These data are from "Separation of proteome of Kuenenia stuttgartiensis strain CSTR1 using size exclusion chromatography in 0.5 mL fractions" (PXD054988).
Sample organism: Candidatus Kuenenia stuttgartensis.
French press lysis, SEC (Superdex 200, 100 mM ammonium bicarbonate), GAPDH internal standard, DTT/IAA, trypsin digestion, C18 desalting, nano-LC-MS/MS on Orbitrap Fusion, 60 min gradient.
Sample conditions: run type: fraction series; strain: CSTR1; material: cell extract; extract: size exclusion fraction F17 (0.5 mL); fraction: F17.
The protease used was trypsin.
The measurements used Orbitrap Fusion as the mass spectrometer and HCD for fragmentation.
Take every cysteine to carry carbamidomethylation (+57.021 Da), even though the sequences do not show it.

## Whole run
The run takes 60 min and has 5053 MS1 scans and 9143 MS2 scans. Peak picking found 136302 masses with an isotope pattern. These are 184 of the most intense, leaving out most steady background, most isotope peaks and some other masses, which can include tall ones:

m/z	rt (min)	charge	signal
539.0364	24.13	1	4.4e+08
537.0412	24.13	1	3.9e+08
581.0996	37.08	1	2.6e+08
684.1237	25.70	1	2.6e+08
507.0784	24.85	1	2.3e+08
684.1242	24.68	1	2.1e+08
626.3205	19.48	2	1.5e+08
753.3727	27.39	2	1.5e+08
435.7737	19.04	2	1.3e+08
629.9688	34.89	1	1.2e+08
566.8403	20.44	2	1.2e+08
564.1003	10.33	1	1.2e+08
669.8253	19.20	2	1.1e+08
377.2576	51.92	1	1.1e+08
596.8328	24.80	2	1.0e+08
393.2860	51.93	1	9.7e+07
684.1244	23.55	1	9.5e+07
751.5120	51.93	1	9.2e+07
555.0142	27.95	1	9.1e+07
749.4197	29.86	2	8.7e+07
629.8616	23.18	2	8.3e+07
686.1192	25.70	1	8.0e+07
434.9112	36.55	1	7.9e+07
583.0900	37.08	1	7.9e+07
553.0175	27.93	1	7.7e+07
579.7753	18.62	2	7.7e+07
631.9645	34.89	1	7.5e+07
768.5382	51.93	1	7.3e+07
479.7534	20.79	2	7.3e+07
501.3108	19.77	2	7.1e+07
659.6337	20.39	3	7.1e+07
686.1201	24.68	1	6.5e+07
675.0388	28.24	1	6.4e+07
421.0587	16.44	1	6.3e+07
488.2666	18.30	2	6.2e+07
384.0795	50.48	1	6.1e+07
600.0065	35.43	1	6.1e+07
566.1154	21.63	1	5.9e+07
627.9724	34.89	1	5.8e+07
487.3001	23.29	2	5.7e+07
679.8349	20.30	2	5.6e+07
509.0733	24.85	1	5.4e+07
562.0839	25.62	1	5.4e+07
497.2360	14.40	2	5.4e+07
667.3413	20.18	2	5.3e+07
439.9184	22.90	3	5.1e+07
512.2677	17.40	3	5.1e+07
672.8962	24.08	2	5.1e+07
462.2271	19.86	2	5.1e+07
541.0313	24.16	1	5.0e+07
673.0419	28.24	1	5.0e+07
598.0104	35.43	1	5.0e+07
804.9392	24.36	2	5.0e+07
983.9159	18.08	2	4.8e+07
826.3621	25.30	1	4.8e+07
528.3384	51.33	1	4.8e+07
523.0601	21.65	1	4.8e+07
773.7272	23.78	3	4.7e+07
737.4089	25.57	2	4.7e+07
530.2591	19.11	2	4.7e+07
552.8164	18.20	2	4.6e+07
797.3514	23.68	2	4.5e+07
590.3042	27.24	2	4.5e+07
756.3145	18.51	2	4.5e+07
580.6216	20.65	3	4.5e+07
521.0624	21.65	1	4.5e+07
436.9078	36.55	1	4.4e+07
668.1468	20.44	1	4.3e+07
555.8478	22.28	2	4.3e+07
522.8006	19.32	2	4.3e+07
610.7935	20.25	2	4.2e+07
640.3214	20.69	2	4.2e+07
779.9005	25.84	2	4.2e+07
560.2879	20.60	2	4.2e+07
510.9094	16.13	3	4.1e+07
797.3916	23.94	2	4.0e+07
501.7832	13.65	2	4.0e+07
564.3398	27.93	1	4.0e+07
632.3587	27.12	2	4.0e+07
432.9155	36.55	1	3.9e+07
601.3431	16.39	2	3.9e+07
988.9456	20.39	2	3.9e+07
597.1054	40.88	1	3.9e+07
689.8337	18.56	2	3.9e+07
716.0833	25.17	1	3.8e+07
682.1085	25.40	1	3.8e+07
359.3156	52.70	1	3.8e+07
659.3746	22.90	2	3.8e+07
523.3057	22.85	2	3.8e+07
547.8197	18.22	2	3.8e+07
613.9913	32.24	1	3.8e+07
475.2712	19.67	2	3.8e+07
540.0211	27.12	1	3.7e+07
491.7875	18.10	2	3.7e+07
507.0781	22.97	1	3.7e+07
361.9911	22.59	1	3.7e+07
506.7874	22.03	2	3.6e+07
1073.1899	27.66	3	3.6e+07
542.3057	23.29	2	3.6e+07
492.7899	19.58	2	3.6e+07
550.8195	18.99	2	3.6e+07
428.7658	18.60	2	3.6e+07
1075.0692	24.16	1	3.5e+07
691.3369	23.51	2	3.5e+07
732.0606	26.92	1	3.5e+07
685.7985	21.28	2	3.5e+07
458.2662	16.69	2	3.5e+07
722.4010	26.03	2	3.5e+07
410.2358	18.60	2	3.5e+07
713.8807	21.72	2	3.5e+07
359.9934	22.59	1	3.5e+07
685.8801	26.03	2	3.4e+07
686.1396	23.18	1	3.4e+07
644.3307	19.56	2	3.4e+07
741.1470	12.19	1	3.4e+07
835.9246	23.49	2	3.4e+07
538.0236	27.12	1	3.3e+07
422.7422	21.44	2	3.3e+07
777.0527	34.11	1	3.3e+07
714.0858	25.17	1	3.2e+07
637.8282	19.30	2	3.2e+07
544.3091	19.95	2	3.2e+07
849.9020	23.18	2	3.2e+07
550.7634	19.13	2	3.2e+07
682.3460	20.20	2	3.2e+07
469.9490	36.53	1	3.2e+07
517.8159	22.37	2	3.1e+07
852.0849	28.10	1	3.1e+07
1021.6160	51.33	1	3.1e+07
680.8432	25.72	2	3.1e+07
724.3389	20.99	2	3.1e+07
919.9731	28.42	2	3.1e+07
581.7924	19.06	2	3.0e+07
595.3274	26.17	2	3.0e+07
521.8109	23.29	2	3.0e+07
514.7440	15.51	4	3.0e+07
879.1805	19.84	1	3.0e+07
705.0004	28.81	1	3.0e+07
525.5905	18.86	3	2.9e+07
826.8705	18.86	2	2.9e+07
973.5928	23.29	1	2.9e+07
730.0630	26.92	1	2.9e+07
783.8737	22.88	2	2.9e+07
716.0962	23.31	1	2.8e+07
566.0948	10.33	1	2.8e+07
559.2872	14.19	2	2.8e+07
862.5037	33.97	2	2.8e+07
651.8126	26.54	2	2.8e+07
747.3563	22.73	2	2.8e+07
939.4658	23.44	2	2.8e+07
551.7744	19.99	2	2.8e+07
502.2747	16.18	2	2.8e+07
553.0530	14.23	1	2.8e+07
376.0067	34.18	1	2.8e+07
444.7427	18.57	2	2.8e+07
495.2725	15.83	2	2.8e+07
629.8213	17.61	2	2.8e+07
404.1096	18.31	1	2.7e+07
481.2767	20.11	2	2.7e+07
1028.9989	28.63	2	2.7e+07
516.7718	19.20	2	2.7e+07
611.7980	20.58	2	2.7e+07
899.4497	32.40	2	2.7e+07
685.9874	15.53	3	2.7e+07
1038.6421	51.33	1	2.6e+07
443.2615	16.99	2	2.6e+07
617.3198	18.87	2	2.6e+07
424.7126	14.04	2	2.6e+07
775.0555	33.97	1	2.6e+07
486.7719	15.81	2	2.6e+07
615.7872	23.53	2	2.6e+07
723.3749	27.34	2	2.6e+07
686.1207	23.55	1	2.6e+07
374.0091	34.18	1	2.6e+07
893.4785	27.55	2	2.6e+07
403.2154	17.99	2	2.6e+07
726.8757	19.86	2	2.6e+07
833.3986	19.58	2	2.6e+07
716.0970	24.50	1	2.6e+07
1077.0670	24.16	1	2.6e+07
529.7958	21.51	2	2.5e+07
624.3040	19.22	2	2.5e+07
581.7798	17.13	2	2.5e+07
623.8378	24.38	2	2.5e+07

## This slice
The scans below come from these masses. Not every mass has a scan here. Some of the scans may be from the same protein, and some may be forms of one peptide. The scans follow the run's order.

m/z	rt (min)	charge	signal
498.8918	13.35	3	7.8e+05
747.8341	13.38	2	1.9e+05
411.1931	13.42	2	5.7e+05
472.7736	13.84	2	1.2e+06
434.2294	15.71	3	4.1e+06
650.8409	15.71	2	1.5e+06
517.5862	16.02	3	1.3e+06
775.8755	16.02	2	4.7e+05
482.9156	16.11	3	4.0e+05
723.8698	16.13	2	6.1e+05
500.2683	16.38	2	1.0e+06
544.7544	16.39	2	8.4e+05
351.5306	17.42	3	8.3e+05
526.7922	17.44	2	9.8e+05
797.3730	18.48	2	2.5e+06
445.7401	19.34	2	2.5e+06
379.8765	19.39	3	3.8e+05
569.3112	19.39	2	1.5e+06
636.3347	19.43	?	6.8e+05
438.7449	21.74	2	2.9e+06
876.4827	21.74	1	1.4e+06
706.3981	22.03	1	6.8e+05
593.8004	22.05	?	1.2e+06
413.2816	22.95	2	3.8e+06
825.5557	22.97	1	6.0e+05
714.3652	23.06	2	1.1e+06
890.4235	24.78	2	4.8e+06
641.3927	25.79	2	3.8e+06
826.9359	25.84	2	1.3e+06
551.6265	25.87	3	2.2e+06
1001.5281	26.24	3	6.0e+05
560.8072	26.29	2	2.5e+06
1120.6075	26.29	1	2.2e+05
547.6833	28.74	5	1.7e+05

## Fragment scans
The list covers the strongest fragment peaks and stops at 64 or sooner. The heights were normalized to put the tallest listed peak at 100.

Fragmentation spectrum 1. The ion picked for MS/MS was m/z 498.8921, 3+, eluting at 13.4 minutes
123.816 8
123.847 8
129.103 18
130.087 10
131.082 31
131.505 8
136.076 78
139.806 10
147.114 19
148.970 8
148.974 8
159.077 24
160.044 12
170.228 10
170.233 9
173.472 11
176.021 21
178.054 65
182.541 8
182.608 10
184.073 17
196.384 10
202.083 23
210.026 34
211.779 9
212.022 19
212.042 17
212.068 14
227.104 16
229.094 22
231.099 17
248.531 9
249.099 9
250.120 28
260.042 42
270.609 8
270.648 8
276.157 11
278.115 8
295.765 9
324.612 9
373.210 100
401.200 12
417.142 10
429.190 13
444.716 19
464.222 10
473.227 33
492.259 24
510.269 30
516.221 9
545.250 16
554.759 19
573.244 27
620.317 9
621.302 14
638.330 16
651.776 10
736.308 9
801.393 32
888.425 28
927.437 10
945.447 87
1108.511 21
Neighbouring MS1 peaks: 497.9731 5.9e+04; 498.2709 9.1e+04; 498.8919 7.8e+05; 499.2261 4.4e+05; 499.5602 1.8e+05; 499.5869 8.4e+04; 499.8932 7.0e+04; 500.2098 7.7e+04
Assignments:
- 147.114: y1 +K
- 276.157: y2 +E
- 373.210: y3 +P
- 510.269: y4 +H
- 638.330: y5 +Q
- 801.393: y6 +Y
- 401.200: y6++
- 888.425: y7 +S
- 444.716: y7++
- 945.447: y8 +G
- 473.227: y8++
- 1108.511: y9 +Y
- 554.759: y9++
- 159.077: b2 +AS
- 129.103: y1-H2O
- 130.087: y1-NH3
- 492.259: y4-H2O
- 620.317: y5-H2O
- 621.302: y5-NH3
- 927.437: y8-H2O
- 464.222: y8-H2O++
- 131.082: a2
- 184.073: int. SN-H2O
- 202.083: int. SN
- 227.104: int. PE
- 229.094: int. NN
- 250.120: int. NY-CO
- 278.115: int. NY
- 429.190: int. YQH
- 516.221: int. SYQH
- 136.076: imm Y
Peptide: ASNNYGSYQHPEK 99%

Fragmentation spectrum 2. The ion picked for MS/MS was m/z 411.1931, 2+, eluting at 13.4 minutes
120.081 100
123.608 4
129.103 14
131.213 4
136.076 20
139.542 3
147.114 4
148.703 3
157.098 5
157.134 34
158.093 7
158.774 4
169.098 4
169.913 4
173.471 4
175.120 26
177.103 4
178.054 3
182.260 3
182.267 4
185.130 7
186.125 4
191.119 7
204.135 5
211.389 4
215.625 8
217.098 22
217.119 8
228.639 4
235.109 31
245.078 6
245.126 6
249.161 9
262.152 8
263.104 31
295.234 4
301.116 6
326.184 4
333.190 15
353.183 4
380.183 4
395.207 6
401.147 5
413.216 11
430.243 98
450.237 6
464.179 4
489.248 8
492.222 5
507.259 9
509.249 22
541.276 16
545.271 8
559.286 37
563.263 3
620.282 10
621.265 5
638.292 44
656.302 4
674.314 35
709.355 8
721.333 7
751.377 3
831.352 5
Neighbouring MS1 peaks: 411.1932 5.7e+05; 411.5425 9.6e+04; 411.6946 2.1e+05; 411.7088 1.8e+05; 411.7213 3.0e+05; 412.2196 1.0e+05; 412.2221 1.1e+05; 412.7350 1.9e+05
Assignments:
- 175.120: y1 +R
- 262.152: y2 +S
- 333.190: y3 +A
- 430.243: y4 +P
- 215.625: y4++
- 559.286: y5 +E
- 674.314: y6 +D
- 263.104: b2 +FD
- 158.093: y1-NH3
- 245.126: y2-NH3
- 413.216: y4-NH3
- 541.276: y5-H2O
- 656.302: y6-H2O
- 235.109: a2
- 169.098: int. PA
- 245.078: int. DE
- 120.081: imm F
Peptide: FDEPASR 99%

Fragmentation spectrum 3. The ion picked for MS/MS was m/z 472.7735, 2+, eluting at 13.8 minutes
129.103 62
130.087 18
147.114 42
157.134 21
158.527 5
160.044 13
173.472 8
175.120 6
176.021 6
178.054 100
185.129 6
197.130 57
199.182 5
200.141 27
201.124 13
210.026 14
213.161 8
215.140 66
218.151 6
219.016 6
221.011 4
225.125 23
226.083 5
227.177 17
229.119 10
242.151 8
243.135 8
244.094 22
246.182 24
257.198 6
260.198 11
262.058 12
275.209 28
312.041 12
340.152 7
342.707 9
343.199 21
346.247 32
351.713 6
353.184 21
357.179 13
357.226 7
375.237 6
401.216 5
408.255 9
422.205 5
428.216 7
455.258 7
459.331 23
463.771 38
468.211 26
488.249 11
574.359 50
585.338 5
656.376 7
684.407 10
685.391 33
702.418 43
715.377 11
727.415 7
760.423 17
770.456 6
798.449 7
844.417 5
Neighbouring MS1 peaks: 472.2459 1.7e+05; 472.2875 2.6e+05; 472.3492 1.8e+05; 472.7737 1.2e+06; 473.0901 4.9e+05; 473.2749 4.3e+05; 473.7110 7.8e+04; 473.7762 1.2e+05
Assignments:
- 147.114: y1 +K
- 275.209: y2 +K
- 346.247: y3 +A
- 459.331: y4 +I
- 574.359: y5 +D
- 702.418: y6 +Q
- 351.713: y6++
- 408.255: y7++ +L
- 243.135: b2 +EL
- 129.103: y1-H2O
- 130.087: y1-NH3
- 257.198: y2-H2O
- 684.407: y6-H2O
- 685.391: y6-NH3
- 342.707: y6-H2O++
- 225.125: b2-H2O
- 353.184: b3-H2O
- 468.211: b4-H2O
- 215.140: a2
- 343.199: a3
- 463.771: precursor-H2O++
- 157.134: int. IA-CO
- 185.129: int. IA
- 200.141: int. AK
- 201.124: int. DI-CO
- 229.119: int. DI
- 242.151: int. LQ
- 244.094: int. QD
- 357.179: int. LQD
- 428.216: int. QDIA
Peptide: ELQDIAKK 99%

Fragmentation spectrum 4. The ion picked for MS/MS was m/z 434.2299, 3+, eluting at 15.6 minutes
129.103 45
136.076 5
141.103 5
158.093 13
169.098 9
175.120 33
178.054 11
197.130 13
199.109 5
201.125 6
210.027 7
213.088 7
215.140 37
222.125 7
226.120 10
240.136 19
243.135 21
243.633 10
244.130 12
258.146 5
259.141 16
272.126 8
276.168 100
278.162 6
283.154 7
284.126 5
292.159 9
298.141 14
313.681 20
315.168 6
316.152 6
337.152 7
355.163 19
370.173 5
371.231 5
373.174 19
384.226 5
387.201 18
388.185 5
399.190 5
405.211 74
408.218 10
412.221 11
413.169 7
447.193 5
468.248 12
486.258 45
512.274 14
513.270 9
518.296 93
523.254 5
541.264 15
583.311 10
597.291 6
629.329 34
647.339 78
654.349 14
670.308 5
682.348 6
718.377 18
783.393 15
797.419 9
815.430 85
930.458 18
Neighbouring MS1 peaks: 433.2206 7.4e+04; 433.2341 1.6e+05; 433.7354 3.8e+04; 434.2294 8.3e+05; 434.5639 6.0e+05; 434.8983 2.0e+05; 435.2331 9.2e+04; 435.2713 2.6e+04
Assignments:
- 175.120: y1 +R
- 276.168: y2 +T
- 405.211: y3 +E
- 518.296: y4 +L
- 647.339: y5 +E
- 718.377: y6 +A
- 815.430: y7 +P
- 408.218: y7++
- 930.458: y8 +D
- 243.135: b2 +LE
- 371.231: b3 +K
- 486.258: b4 +D
- 243.633: b4++
- 583.311: b5 +P
- 292.159: b5++
- 654.349: b6 +A
- 783.393: b7 +E
- 158.093: y1-NH3
- 259.141: y2-NH3
- 387.201: y3-H2O
- 388.185: y3-NH3
- 629.329: y5-H2O
- 315.168: y5-H2O++
- 797.419: y7-H2O
- 468.248: b4-H2O
- 283.154: b5-H2O++
- 215.140: a2
- 141.103: int. PA-CO
- 169.098: int. PA
- 213.088: int. DP
- 240.136: int. EK-H2O
- 244.130: int. KD
- 258.146: int. EK
- 284.126: int. DPA
- 298.141: int. PAE
- 355.163: int. EKD-H2O
- 373.174: int. EKD
- 412.221: int. KDPA
- 413.169: int. DPAE
Peptide: LEKDPAELETR 99%

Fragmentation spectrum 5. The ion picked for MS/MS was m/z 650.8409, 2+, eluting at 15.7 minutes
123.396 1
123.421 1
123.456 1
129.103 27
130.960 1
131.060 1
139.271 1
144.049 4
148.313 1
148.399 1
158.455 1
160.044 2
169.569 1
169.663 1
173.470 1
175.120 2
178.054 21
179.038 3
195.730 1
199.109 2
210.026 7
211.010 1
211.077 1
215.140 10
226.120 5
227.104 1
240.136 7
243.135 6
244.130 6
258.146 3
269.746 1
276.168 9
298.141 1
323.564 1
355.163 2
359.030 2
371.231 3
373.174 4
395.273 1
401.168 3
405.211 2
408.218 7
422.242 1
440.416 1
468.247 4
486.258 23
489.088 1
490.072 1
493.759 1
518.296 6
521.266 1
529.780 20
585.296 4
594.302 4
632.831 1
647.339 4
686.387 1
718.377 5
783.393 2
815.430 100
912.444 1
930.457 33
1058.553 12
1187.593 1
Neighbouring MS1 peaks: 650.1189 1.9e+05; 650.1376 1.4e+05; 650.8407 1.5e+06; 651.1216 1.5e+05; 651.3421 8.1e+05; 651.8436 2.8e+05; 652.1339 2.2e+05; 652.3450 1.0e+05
Same neutral mass as scan 4, in a different charge state and at about the same time. Shared peaks include that scan's y2, y3, y4, y5, y6, y7, y7++ and y8.
Assignments:
- 175.120: y1 +R
- 276.168: y2 +T
- 405.211: y3 +E
- 518.296: y4 +L
- 647.339: y5 +E
- 718.377: y6 +A
- 815.430: y7 +P
- 408.218: y7++
- 930.457: y8 +D
- 1058.553: y9 +K
- 529.780: y9++
- 1187.593: y10 +E
- 594.302: y10++
- 243.135: b2 +LE
- 371.231: b3 +K
- 486.258: b4 +D
- 783.393: b7 +PAE
- 912.444: y8-H2O
- 521.266: y9-NH3++
- 585.296: y10-H2O++
- 468.247: b4-H2O
- 215.140: a2
- 240.136: int. EK-H2O
- 244.130: int. KD
- 258.146: int. EK
- 298.141: int. PAE
- 355.163: int. EKD-H2O
- 373.174: int. EKD
Peptide: LEKDPAELETR 99%

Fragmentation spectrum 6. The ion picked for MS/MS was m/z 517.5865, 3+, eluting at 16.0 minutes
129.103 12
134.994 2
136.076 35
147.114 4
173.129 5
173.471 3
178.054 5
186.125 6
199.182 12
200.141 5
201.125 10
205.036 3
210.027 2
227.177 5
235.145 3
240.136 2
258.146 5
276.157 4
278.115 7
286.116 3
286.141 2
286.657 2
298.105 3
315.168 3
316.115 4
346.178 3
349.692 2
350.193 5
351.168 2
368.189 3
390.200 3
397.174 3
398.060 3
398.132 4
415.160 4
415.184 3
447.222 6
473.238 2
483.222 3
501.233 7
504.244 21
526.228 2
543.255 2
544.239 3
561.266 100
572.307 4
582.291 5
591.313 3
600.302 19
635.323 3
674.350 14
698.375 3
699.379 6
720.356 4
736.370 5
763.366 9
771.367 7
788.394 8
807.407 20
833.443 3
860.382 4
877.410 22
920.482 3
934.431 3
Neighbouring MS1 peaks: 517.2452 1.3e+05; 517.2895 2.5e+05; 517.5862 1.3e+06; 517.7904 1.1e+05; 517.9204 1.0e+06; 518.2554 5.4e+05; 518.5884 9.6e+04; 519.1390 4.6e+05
Assignments:
- 147.114: y1 +K
- 276.157: y2 +E
- 390.200: y3 +N
- 447.222: y4 +G
- 504.244: y5 +G
- 561.266: y6 +G
- 674.350: y7 +I
- 788.394: y8 +N
- 186.125: b2 +GK
- 315.168: b3 +E
- 501.233: b5 +GE
- 600.302: b6 +V
- 763.366: b7 +Y
- 877.410: b8 +N
- 129.103: y1-H2O
- 258.146: y2-H2O
- 543.255: y6-H2O
- 544.239: y6-NH3
- 771.367: y8-NH3
- 934.431: y9-NH3
- 483.222: b5-H2O
- 582.291: b6-H2O
- 860.382: b8-NH3
- 473.238: a5
- 572.307: a6
- 278.115: int. YN
- 286.116: int. GGGN
- 286.141: int. GEV
- 298.105: int. EGE-H2O
- 316.115: int. EGE
- 415.184: int. EGEV
- 136.076: imm Y
Peptide: GKEGEVYNIGGGNEK 99%

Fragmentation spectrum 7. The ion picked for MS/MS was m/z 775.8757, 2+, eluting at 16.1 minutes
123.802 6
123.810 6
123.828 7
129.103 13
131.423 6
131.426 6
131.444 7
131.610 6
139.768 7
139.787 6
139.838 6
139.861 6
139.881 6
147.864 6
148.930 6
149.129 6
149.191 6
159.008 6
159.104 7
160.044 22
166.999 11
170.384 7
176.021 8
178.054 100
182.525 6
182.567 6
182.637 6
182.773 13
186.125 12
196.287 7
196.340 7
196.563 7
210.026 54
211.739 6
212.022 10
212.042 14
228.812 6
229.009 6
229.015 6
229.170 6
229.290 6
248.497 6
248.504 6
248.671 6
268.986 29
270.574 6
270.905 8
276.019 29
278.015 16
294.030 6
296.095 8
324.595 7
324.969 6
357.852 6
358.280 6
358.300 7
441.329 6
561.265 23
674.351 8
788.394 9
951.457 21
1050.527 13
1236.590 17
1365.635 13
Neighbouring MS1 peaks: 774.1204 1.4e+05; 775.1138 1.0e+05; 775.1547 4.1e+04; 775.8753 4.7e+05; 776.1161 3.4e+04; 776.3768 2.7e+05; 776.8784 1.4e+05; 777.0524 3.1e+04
The same neutral mass as scan 6, at another charge and at about the same time. Shared peaks include scan 6's b2, y6, y7 and y8.
Assignments:
- 561.265: y6
- 674.351: y7 +I
- 788.394: y8 +N
- 951.457: y9 +Y
- 1050.527: y10 +V
- 1236.590: y12 +GE
- 1365.635: y13 +E
- 186.125: b2 +GK
- 129.103: y1-H2O
Peptide: GKEGEVYNIGGGNEK 99%

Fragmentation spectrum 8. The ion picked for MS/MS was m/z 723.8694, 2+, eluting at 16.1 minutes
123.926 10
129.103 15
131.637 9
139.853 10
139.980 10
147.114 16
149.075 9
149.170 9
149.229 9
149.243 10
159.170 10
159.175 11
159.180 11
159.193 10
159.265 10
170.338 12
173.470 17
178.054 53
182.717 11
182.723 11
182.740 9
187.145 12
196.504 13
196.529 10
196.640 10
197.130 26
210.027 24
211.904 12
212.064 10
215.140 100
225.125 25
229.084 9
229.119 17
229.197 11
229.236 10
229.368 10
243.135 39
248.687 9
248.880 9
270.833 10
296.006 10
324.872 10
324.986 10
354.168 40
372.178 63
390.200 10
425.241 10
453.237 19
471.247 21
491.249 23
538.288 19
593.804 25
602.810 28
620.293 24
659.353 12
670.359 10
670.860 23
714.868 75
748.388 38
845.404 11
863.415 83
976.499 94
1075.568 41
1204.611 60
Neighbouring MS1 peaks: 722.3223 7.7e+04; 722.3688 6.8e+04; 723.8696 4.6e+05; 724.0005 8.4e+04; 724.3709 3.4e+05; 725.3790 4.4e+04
Assignments:
- 147.114: y1 +K
- 390.200: y3 +NE
- 491.249: y4 +T
- 620.293: y5 +E
- 748.388: y6 +K
- 863.415: y7 +D
- 976.499: y8 +I
- 1075.568: y9 +V
- 538.288: y9++
- 1204.611: y10 +E
- 602.810: y10++
- 659.353: y11++ +I
- 243.135: b2 +EI
- 372.178: b3 +E
- 471.247: b4 +V
- 129.103: y1-H2O
- 845.404: y7-H2O
- 593.804: y10-H2O++
- 225.125: b2-H2O
- 354.168: b3-H2O
- 453.237: b4-H2O
- 215.140: a2
- 714.868: precursor-H2O++
- 229.119: int. EV
Peptide: EIEVIDKETNEK 99%

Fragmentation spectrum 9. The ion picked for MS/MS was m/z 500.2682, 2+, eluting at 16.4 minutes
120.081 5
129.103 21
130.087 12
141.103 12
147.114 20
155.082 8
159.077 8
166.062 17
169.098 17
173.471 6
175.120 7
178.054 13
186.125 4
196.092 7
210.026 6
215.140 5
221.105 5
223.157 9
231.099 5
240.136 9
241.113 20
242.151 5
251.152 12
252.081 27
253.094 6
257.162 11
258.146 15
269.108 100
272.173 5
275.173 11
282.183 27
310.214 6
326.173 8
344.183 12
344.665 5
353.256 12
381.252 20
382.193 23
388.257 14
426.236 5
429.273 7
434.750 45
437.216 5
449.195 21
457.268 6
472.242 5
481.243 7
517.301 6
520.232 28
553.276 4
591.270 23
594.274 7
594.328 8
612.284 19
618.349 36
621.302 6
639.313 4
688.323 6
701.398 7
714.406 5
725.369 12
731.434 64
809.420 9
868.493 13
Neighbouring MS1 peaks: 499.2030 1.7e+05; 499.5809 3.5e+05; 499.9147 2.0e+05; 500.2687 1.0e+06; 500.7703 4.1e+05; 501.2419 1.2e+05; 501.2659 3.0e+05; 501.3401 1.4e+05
Assignments:
- 147.114: y1 +K
- 275.173: y2 +Q
- 388.257: y3 +L
- 517.301: y4 +E
- 618.349: y5 +T
- 731.434: y6 +I
- 868.493: y7 +H
- 434.750: y7++
- 269.108: b2 +MH
- 382.193: b3 +I
- 612.284: b5 +TE
- 725.369: b6 +L
- 129.103: y1-H2O
- 130.087: y1-NH3
- 257.162: y2-H2O
- 258.146: y2-NH3
- 714.406: y6-NH3
- 426.236: y7-NH3++
- 594.274: b5-H2O
- 241.113: a2
- 215.140: int. IT
- 223.157: int. HI-CO
- 231.099: int. TE
- 242.151: int. LQ
- 251.152: int. HI
- 326.173: int. ITE-H2O
- 344.183: int. ITE
- 457.268: int. ITEL
- 472.242: int. TELQ
- 481.243: int. HITE
Peptide: MHITELQK 99%

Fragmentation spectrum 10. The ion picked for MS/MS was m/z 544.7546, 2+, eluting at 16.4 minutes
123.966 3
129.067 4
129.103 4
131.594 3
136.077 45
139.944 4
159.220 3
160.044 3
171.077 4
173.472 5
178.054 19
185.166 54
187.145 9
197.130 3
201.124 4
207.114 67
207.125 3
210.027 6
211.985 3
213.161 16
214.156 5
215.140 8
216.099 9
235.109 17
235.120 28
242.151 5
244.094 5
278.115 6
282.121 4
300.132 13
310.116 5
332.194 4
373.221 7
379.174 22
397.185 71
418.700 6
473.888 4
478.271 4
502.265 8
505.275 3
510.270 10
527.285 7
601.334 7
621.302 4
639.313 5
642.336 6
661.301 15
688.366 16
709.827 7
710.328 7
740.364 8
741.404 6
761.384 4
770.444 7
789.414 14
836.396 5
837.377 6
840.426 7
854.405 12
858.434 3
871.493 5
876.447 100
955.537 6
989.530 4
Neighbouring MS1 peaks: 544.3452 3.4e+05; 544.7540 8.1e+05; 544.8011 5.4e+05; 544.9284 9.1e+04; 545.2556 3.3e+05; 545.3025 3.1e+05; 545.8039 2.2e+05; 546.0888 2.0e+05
Assignments:
- 300.132: y3 +HSG
- 397.185: y4 +P
- 510.270: y5 +I
- 639.313: y6 +E
- 740.364: y7 +T
- 854.405: y8 +N
- 235.109: b2 +AY
- 282.121: y3-H2O
- 379.174: y4-H2O
- 621.302: y6-H2O
- 836.396: y8-H2O
- 837.377: y8-NH3
- 418.700: y8-H2O++
- 207.114: a2
- 136.077: imm Y
Peptide: AYNTEIPHSG 99%

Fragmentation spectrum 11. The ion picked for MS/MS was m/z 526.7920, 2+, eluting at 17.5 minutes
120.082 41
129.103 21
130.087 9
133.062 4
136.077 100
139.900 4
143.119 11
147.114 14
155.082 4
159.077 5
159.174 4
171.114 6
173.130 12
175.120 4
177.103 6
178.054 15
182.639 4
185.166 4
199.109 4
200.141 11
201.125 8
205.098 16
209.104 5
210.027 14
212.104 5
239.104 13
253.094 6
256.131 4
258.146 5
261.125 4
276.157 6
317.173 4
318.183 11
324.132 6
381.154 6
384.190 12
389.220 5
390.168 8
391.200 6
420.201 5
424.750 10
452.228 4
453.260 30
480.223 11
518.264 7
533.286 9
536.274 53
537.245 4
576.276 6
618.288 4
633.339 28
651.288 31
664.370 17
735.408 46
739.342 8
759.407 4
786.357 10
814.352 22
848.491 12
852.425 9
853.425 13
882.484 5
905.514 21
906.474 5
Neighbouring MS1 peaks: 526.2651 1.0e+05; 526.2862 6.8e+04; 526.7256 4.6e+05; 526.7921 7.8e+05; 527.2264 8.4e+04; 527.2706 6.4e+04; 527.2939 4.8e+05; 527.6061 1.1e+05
Assignments:
- 147.114: y1 +K
- 276.157: y2 +E
- 536.274: y4 +PY
- 664.370: y5 +K
- 735.408: y6 +A
- 848.491: y7 +I
- 424.750: y7++
- 905.514: y8 +G
- 453.260: y8++
- 205.098: b2 +FG
- 318.183: b3 +I
- 389.220: b4 +A
- 906.474: b8
- 129.103: y1-H2O
- 130.087: y1-NH3
- 258.146: y2-H2O
- 518.264: y4-H2O
- 177.103: a2
- 143.119: int. GI-CO
- 171.114: int. GI
- 200.141: int. AK
- 261.125: int. PY
- 390.168: int. PYE
- 120.082: imm F
- 136.077: imm Y
Peptide: FGIAKPYEK 99%

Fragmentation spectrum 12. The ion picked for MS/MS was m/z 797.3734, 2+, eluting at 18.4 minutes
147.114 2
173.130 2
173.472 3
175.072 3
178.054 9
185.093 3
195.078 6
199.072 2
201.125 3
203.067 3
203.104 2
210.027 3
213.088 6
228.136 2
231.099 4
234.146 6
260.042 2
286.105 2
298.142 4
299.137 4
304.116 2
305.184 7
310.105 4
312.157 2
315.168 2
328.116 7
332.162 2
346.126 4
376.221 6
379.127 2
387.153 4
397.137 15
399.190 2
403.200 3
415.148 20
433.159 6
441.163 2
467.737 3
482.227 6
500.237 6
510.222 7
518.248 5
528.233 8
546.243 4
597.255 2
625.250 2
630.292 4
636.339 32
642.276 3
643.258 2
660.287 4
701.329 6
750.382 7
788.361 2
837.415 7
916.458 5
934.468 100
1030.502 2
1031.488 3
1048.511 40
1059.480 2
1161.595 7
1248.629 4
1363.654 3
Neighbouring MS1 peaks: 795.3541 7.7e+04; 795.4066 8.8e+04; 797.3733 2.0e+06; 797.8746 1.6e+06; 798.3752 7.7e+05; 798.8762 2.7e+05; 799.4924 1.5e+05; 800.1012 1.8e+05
Assignments:
- 147.114: y1 +K
- 234.146: y2 +S
- 305.184: y3 +A
- 376.221: y4 +A
- 636.339: y6 +PY
- 750.382: y7 +N
- 837.415: y8 +S
- 934.468: y9 +P
- 467.737: y9++
- 1048.511: y10 +N
- 1161.595: y11 +L
- 1248.629: y12 +S
- 1363.654: y13 +D
- 231.099: b2 +ET
- 346.126: b3 +D
- 433.159: b4 +S
- 546.243: b5 +L
- 660.287: b6 +N
- 916.458: y9-H2O
- 1030.502: y10-H2O
- 1031.488: y10-NH3
- 213.088: b2-H2O
- 328.116: b3-H2O
- 415.148: b4-H2O
- 528.233: b5-H2O
- 642.276: b6-H2O
- 643.258: b6-NH3
- 203.104: a2
- 518.248: a5
- 173.130: int. SL-CO
- 175.072: int. DS-CO
- 185.093: int. PS
- 201.125: int. SL
- 203.067: int. DS
- 228.136: int. LN
- 286.105: int. TDS-H2O
- 299.137: int. NPS
- 304.116: int. TDS
- 315.168: int. SLN
- 332.162: int. PYA
- 403.200: int. PYAA
- 630.292: int. PSNPYA
Peptide: ETDSLNPSNPYAASK 99%

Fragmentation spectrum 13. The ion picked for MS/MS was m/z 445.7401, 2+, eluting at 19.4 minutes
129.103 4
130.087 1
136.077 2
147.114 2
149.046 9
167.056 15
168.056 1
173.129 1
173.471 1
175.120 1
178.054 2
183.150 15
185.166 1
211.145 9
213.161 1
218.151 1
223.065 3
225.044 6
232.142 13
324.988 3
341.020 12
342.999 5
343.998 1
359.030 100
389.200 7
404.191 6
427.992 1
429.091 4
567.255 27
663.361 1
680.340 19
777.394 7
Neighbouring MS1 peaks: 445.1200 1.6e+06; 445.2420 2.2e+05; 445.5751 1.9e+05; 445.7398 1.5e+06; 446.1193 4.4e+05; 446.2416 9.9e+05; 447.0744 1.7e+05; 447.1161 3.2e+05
Assignments:
- 175.120: y1 +R
- 232.142: y2 +G
- 404.191: y4 +GD
- 567.255: y5 +Y
- 680.340: y6 +L
- 777.394: y7 +P
- 389.200: y7++
- 211.145: b2 +LP
- 183.150: a2
- 136.077: imm Y
Peptide: LPLYGDGR 99%

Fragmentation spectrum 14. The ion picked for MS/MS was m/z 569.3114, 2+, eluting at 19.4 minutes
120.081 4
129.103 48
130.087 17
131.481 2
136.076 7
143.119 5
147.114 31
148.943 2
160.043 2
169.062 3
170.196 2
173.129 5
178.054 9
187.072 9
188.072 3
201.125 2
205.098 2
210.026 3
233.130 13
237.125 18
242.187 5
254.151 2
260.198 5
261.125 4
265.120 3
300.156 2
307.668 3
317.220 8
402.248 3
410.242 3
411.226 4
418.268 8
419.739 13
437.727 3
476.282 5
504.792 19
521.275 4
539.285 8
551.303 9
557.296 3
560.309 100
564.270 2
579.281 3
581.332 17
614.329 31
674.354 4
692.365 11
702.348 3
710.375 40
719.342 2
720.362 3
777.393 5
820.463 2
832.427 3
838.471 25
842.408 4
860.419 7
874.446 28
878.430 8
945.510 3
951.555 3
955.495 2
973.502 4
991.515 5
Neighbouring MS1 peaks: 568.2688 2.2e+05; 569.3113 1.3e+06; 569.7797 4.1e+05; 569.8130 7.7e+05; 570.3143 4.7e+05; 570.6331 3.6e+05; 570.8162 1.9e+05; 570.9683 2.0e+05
Assignments:
- 147.114: y1 +K
- 260.198: y2 +L
- 317.220: y3 +G
- 418.268: y4 +T
- 581.332: y5 +Y
- 710.375: y6 +E
- 838.471: y7 +K
- 419.739: y7++
- 951.555: y8 +L
- 476.282: y8++
- 504.792: y9++ +G
- 187.072: b2 +EG
- 300.156: b3 +L
- 557.296: b5 +KE
- 720.362: b6 +Y
- 878.430: b8 +TG
- 991.515: b9 +L
- 129.103: y1-H2O
- 130.087: y1-NH3
- 242.187: y2-H2O
- 692.365: y6-H2O
- 820.463: y7-H2O
- 169.062: b2-H2O
- 410.242: b4-H2O
- 411.226: b4-NH3
- 539.285: b5-H2O
- 702.348: b6-H2O
- 860.419: b8-H2O
- 973.502: b9-H2O
- 560.309: precursor-H2O++
- 237.125: int. YT-CO
- 265.120: int. YT
- 136.076: imm Y
Peptide: EGLKEYTGLK 99%

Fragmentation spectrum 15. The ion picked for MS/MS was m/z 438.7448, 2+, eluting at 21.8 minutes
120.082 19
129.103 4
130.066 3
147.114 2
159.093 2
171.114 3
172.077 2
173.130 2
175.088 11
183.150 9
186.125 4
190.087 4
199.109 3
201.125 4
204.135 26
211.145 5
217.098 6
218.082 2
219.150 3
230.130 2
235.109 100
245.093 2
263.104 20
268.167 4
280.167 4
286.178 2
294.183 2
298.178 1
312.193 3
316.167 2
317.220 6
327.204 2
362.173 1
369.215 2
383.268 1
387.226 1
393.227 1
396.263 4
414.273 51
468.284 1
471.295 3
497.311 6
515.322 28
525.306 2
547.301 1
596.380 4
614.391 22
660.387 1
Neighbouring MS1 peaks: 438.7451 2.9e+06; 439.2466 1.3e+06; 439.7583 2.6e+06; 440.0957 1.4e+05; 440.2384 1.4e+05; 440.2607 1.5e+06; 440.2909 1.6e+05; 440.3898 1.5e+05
Assignments:
- 147.114: y1 +K
- 204.135: y2 +G
- 317.220: y3 +I
- 414.273: y4 +P
- 515.322: y5 +T
- 614.391: y6 +V
- 263.104: b2 +DF
- 362.173: b3 +V
- 129.103: y1-H2O
- 186.125: y2-H2O
- 396.263: y4-H2O
- 497.311: y5-H2O
- 596.380: y6-H2O
- 245.093: b2-H2O
- 235.109: a2
- 171.114: int. IG
- 173.130: int. VT-CO
- 183.150: int. PI-CO
- 199.109: int. TP
- 201.125: int. VT
- 211.145: int. PI
- 268.167: int. PIG
- 280.167: int. VTP-H2O
- 294.183: int. TPI-H2O
- 298.178: int. VTP
- 312.193: int. TPI
- 369.215: int. TPIG
- 120.082: imm F
Peptide: DFVTPIGK 99%

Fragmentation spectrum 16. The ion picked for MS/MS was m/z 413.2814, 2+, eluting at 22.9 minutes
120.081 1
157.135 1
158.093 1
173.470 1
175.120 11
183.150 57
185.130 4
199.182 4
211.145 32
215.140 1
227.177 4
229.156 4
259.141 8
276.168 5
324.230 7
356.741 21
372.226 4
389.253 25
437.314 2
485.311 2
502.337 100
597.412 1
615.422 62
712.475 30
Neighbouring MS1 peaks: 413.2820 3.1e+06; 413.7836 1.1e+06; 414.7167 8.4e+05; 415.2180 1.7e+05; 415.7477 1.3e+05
Assignments:
- 175.120: y1 +R
- 276.168: y2 +T
- 389.253: y3 +I
- 502.337: y4 +I
- 615.422: y5 +I
- 712.475: y6 +P
- 356.741: y6++
- 211.145: b2 +LP
- 324.230: b3 +I
- 437.314: b4 +I
- 158.093: y1-NH3
- 259.141: y2-NH3
- 372.226: y3-NH3
- 485.311: y4-NH3
- 597.412: y5-H2O
- 183.150: a2
- 199.182: int. II-CO
- 215.140: int. IT
- 227.177: int. II
Peptide: LPIIITR 99%

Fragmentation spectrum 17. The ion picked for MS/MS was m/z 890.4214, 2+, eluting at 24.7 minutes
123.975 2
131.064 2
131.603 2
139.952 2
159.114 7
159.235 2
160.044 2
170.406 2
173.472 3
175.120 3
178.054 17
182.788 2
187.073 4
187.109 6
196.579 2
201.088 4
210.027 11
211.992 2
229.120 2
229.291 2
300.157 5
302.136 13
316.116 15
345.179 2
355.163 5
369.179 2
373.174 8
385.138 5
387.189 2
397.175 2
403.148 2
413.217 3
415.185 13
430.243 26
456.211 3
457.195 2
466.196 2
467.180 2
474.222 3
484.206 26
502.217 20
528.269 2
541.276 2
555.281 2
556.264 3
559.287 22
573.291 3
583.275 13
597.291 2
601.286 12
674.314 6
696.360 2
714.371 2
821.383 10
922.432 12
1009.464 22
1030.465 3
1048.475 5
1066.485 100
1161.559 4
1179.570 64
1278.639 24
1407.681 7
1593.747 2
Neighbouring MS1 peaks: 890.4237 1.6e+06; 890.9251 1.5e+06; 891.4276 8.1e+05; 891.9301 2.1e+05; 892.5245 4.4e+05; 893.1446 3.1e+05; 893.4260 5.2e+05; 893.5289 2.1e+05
Relative to scan 2, this peptide measures about 958.46 Da heavier. Shared peaks include scan 2's y1, y4, y5 and y6.
Assignments:
- 175.120: y1 +R
- 430.243: y4 +PAS
- 559.287: y5 +E
- 674.314: y6 +D
- 821.383: y7 +F
- 922.432: y8 +T
- 1009.464: y9 +S
- 1066.485: y10 +G
- 1179.570: y11 +I
- 1278.639: y12 +V
- 1407.681: y13 +E
- 1593.747: y15 +DA
- 187.109: b2 +SV
- 302.136: b3 +D
- 373.174: b4 +A
- 502.217: b5 +E
- 601.286: b6 +V
- 714.371: b7 +I
- 413.217: y4-NH3
- 541.276: y5-H2O
- 1048.475: y10-H2O
- 1161.559: y11-H2O
- 355.163: b4-H2O
- 484.206: b5-H2O
- 583.275: b6-H2O
- 696.360: b7-H2O
- 159.114: a2
- 345.179: a4
- 474.222: a5
- 573.291: a6
- 187.073: int. DA
- 201.088: int. AE
- 229.120: int. EV
- 300.157: int. AEV
- 316.116: int. DAE
- 415.185: int. VDAE
Peptide: SVDAEVIGSTFDEPASR 99%

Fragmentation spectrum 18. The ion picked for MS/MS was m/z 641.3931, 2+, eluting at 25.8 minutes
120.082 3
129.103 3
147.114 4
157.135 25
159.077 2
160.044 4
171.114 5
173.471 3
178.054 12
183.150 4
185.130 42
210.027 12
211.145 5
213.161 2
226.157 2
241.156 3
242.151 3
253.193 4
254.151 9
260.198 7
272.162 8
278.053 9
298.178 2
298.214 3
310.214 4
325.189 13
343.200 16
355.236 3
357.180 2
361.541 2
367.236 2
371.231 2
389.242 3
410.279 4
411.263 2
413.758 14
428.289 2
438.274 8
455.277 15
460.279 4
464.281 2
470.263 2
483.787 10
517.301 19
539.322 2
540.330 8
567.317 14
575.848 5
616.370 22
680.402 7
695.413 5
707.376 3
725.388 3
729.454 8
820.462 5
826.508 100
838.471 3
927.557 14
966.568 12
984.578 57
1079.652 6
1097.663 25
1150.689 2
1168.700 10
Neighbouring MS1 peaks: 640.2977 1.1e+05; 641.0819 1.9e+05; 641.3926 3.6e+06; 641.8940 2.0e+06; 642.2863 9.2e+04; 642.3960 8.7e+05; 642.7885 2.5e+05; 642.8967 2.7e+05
Assignments: no assignments
Peptide: no peptide assigned

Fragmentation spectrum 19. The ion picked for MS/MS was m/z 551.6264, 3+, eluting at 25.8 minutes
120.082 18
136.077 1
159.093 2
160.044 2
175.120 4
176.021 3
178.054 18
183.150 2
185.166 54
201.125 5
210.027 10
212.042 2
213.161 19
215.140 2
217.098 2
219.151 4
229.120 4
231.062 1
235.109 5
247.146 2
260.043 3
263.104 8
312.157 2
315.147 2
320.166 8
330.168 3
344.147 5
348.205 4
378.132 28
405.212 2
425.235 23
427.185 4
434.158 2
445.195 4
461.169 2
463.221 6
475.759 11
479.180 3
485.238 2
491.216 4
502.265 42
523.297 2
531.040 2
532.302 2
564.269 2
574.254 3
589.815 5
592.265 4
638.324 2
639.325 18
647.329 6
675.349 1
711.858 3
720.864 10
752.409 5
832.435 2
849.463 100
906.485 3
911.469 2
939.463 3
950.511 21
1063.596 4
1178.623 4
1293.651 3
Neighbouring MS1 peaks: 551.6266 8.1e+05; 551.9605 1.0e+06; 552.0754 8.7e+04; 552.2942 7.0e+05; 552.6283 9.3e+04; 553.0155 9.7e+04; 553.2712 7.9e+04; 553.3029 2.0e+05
Assignments:
- 175.120: y1 +R
- 405.212: y3 +TE
- 502.265: y4 +P
- 639.325: y5 +H
- 320.166: y5++
- 752.409: y6 +L
- 849.463: y7 +P
- 425.235: y7++
- 950.511: y8 +T
- 475.759: y8++
- 1063.596: y9 +L
- 532.302: y9++
- 1178.623: y10 +D
- 589.815: y10++
- 1293.651: y11 +D
- 647.329: y11++
- 720.864: y12++ +F
- 213.161: b2 +IV
- 485.238: y4-NH3
- 832.435: y7-NH3
- 523.297: y9-H2O++
- 638.324: y11-H2O++
- 711.858: y12-H2O++
- 185.166: a2
- 201.125: int. DL-CO
- 215.140: int. LT
- 219.151: int. VF-CO
- 229.120: int. DL
- 231.062: int. DD
- 235.109: int. FD-CO
- 247.146: int. VF
- 263.104: int. FD
- 312.157: int. DLT-H2O
- 330.168: int. DLT
- 344.147: int. DDL
- 348.205: int. PLH
- 378.132: int. FDD
- 445.195: int. DDLT
- 491.216: int. FDDL
- 675.349: int. PLHPTE
- 120.082: imm F
Peptide: IVFDDLTPLHPTER 99%

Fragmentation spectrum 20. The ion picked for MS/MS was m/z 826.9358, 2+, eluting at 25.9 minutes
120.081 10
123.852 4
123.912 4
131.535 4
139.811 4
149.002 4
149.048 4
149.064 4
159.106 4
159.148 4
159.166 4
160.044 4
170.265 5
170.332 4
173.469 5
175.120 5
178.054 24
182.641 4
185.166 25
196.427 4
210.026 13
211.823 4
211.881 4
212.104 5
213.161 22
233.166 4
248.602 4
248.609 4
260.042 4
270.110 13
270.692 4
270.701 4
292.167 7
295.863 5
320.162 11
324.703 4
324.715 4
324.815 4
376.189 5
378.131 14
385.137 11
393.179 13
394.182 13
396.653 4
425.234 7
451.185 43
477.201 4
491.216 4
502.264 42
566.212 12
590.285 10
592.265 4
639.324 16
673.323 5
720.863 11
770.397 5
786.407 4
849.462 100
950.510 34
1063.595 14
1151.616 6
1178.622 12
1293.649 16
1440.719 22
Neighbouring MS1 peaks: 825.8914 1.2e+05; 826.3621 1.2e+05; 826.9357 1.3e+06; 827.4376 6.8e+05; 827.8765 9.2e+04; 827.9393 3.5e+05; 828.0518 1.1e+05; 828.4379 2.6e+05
Same neutral mass as scan 19, at another charge and at about the same time. Recurring here: scan 19's y5, y7, y7++, y8, y9, y10, y11 and y12++.
Assignments:
- 175.120: y1 +R
- 502.264: y4 +PTE
- 639.324: y5 +H
- 849.462: y7 +PL
- 425.234: y7++
- 950.510: y8 +T
- 1063.595: y9 +L
- 1178.622: y10 +D
- 1293.649: y11 +D
- 1440.719: y12 +F
- 720.863: y12++
- 770.397: y13++ +V
- 213.161: b2 +IV
- 590.285: b5 +FDD
- 1151.616: b10
- 786.407: b7-H2O
- 185.166: a2
- 378.131: int. FDD
- 477.201: int. VFDD
- 491.216: int. FDDL
- 120.081: imm F
Peptide: IVFDDLTPLHPTER 99%

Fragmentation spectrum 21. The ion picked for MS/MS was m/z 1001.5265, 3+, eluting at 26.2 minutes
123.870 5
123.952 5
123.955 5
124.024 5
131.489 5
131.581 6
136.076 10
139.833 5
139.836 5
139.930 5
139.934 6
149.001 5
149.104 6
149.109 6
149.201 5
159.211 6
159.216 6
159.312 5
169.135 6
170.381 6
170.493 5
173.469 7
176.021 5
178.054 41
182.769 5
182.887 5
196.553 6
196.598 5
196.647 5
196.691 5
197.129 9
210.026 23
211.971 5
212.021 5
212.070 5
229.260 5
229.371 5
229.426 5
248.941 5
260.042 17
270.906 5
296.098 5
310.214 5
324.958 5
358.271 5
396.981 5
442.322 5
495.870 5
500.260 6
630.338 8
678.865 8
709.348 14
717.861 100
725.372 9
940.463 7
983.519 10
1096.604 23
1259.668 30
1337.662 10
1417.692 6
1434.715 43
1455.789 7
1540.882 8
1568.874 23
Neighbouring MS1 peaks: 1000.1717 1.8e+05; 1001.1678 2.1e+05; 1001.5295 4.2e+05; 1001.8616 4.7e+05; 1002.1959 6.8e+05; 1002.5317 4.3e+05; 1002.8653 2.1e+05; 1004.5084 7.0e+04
Assignments:
- 500.260: y4
- 725.372: y6 +PQ
- 940.463: y8 +NT
- 1337.662: y12
- 1434.715: y13 +P
- 717.861: y13++
- 983.519: b9
- 1096.604: b10 +I
- 1259.668: b11 +Y
- 630.338: b11++
- 678.865: b12++ +P
- 1455.789: b13 +V
- 1568.874: b14 +L
- 1417.692: y13-NH3
- 709.348: y13-NH3++
- 197.129: b2-H2O
- 1540.882: a14
- 310.214: int. PVL
- 136.076: imm Y
Peptide: TLTGDRPEIIYPVLPPSNVNTPQPNRN 90%

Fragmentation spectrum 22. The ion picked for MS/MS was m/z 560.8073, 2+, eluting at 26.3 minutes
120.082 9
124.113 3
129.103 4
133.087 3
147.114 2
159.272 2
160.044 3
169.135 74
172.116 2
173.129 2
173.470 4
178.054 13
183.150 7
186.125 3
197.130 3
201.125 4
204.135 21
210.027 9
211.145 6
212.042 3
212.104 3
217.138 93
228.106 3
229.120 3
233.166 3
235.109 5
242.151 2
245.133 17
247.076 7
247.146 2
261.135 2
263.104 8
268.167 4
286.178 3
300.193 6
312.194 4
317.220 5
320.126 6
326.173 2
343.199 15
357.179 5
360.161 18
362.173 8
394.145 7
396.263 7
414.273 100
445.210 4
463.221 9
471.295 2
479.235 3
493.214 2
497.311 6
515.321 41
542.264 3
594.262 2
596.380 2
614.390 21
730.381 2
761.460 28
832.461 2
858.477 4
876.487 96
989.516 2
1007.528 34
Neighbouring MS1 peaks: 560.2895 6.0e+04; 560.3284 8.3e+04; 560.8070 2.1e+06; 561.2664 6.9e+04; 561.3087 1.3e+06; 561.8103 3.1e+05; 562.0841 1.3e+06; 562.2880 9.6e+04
Against scan 15, this peptide measures about 244.13 Da heavier. The peaks in common include that scan's y1, y2, y3, y4, y5 and y6.
Assignments:
- 147.114: y1 +K
- 204.135: y2 +G
- 317.220: y3 +I
- 414.273: y4 +P
- 515.321: y5 +T
- 614.390: y6 +V
- 761.460: y7 +F
- 876.487: y8 +D
- 1007.528: y9 +M
- 245.133: b2 +IM
- 360.161: b3 +D
- 129.103: y1-H2O
- 186.125: y2-H2O
- 300.193: y3-NH3
- 396.263: y4-H2O
- 497.311: y5-H2O
- 596.380: y6-H2O
- 858.477: y8-H2O
- 989.516: y9-H2O
- 217.138: a2
- 173.129: int. VT-CO
- 183.150: int. PI-CO
- 201.125: int. VT
- 211.145: int. PI
- 235.109: int. DF-CO
- 247.076: int. MD
- 247.146: int. FV
- 263.104: int. DF
- 268.167: int. PIG
- 312.194: int. TPI
- 362.173: int. DFV
- 394.145: int. MDF
- 463.221: int. DFVT
- 493.214: int. MDFV
- 120.082: imm F
Peptide: IMDFVTPIGK 99%

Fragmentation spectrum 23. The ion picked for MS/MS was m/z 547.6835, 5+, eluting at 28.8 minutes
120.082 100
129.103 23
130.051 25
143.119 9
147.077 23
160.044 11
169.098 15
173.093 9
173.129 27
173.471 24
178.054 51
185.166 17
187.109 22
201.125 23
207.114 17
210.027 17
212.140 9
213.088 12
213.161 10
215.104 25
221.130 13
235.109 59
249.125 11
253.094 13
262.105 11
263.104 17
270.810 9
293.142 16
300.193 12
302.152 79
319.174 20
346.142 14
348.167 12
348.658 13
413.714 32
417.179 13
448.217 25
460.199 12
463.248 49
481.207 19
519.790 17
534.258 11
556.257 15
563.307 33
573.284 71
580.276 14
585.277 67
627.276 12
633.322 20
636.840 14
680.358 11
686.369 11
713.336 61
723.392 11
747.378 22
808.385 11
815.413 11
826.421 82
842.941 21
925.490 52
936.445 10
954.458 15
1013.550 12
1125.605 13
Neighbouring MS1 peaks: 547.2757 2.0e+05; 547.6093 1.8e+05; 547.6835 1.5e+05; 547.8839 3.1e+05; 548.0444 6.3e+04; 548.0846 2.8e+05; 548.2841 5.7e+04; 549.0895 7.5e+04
Assignments: no assignments
Peptide: no peptide assigned

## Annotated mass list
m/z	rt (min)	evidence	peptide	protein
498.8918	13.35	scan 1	ASNNYGSYQHPEK	Rmlb
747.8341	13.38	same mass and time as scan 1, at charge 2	ASNNYGSYQHPEK	Rmlb
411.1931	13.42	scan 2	FDEPASR	rho
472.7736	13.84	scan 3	ELQDIAKK	rho
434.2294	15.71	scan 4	LEKDPAELETR	rho
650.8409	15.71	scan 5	LEKDPAELETR	rho
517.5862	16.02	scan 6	GKEGEVYNIGGGNEK	Rmlb
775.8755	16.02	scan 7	GKEGEVYNIGGGNEK	Rmlb
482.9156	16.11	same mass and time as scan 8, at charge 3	EIEVIDKETNEK	rho
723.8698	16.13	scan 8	EIEVIDKETNEK	rho
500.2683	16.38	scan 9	MHITELQK	rho
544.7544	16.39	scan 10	AYNTEIPHSG	rho
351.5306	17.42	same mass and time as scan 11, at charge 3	FGIAKPYEK	yhjA
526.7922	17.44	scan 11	FGIAKPYEK	yhjA
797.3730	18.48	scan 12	ETDSLNPSNPYAASK	Rmlb
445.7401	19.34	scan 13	LPLYGDGR	Rmlb
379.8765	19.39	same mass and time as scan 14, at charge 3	EGLKEYTGLK	rho
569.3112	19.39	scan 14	EGLKEYTGLK	rho
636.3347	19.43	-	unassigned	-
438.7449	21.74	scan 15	DFVTPIGK	rho
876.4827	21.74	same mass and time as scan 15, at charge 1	DFVTPIGK	rho
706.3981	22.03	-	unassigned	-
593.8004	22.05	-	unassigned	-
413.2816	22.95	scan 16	LPIIITR	Rmlb
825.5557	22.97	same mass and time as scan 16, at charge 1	LPIIITR	Rmlb
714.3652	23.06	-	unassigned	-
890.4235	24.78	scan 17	SVDAEVIGSTFDEPASR	rho
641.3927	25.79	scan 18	unassigned	-
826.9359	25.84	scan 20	IVFDDLTPLHPTER	rho
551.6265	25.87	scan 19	IVFDDLTPLHPTER	rho
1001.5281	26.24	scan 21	TLTGDRPEIIYPVLPPSNVNTPQPNRN	yhjA
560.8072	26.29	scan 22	IMDFVTPIGK	rho
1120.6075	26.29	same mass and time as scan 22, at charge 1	IMDFVTPIGK	rho
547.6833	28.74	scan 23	unassigned	-

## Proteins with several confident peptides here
- Scans 1, 6, 7, 12, 13 and 16: 5 peptides of dTDP-glucose 4,6-dehydratase (Rmlb, Q1Q3G8, Kuenenia stuttgartiensis). These scans cover residues 140-154, 170-189, 204-211 and 233-247 of its 340 residues.
- Scans 2, 3, 4, 5, 8, 9, 10, 14, 15, 17, 19, 20 and 22: 11 peptides of Transcription termination factor Rho (rho, Q1PUV0, Kuenenia stuttgartiensis). These scans cover residues 16-27, 36-43, 48-65, 166-179, 182-202, 254-270 and 305-314 of its 453 residues.
- Scans 11 and 21: 2 peptides of Cytochrome c551 peroxidase (yhjA, Q1PZY5, Kuenenia stuttgartiensis). These scans cover residues 243-251 and 324-350 of its 350 residues.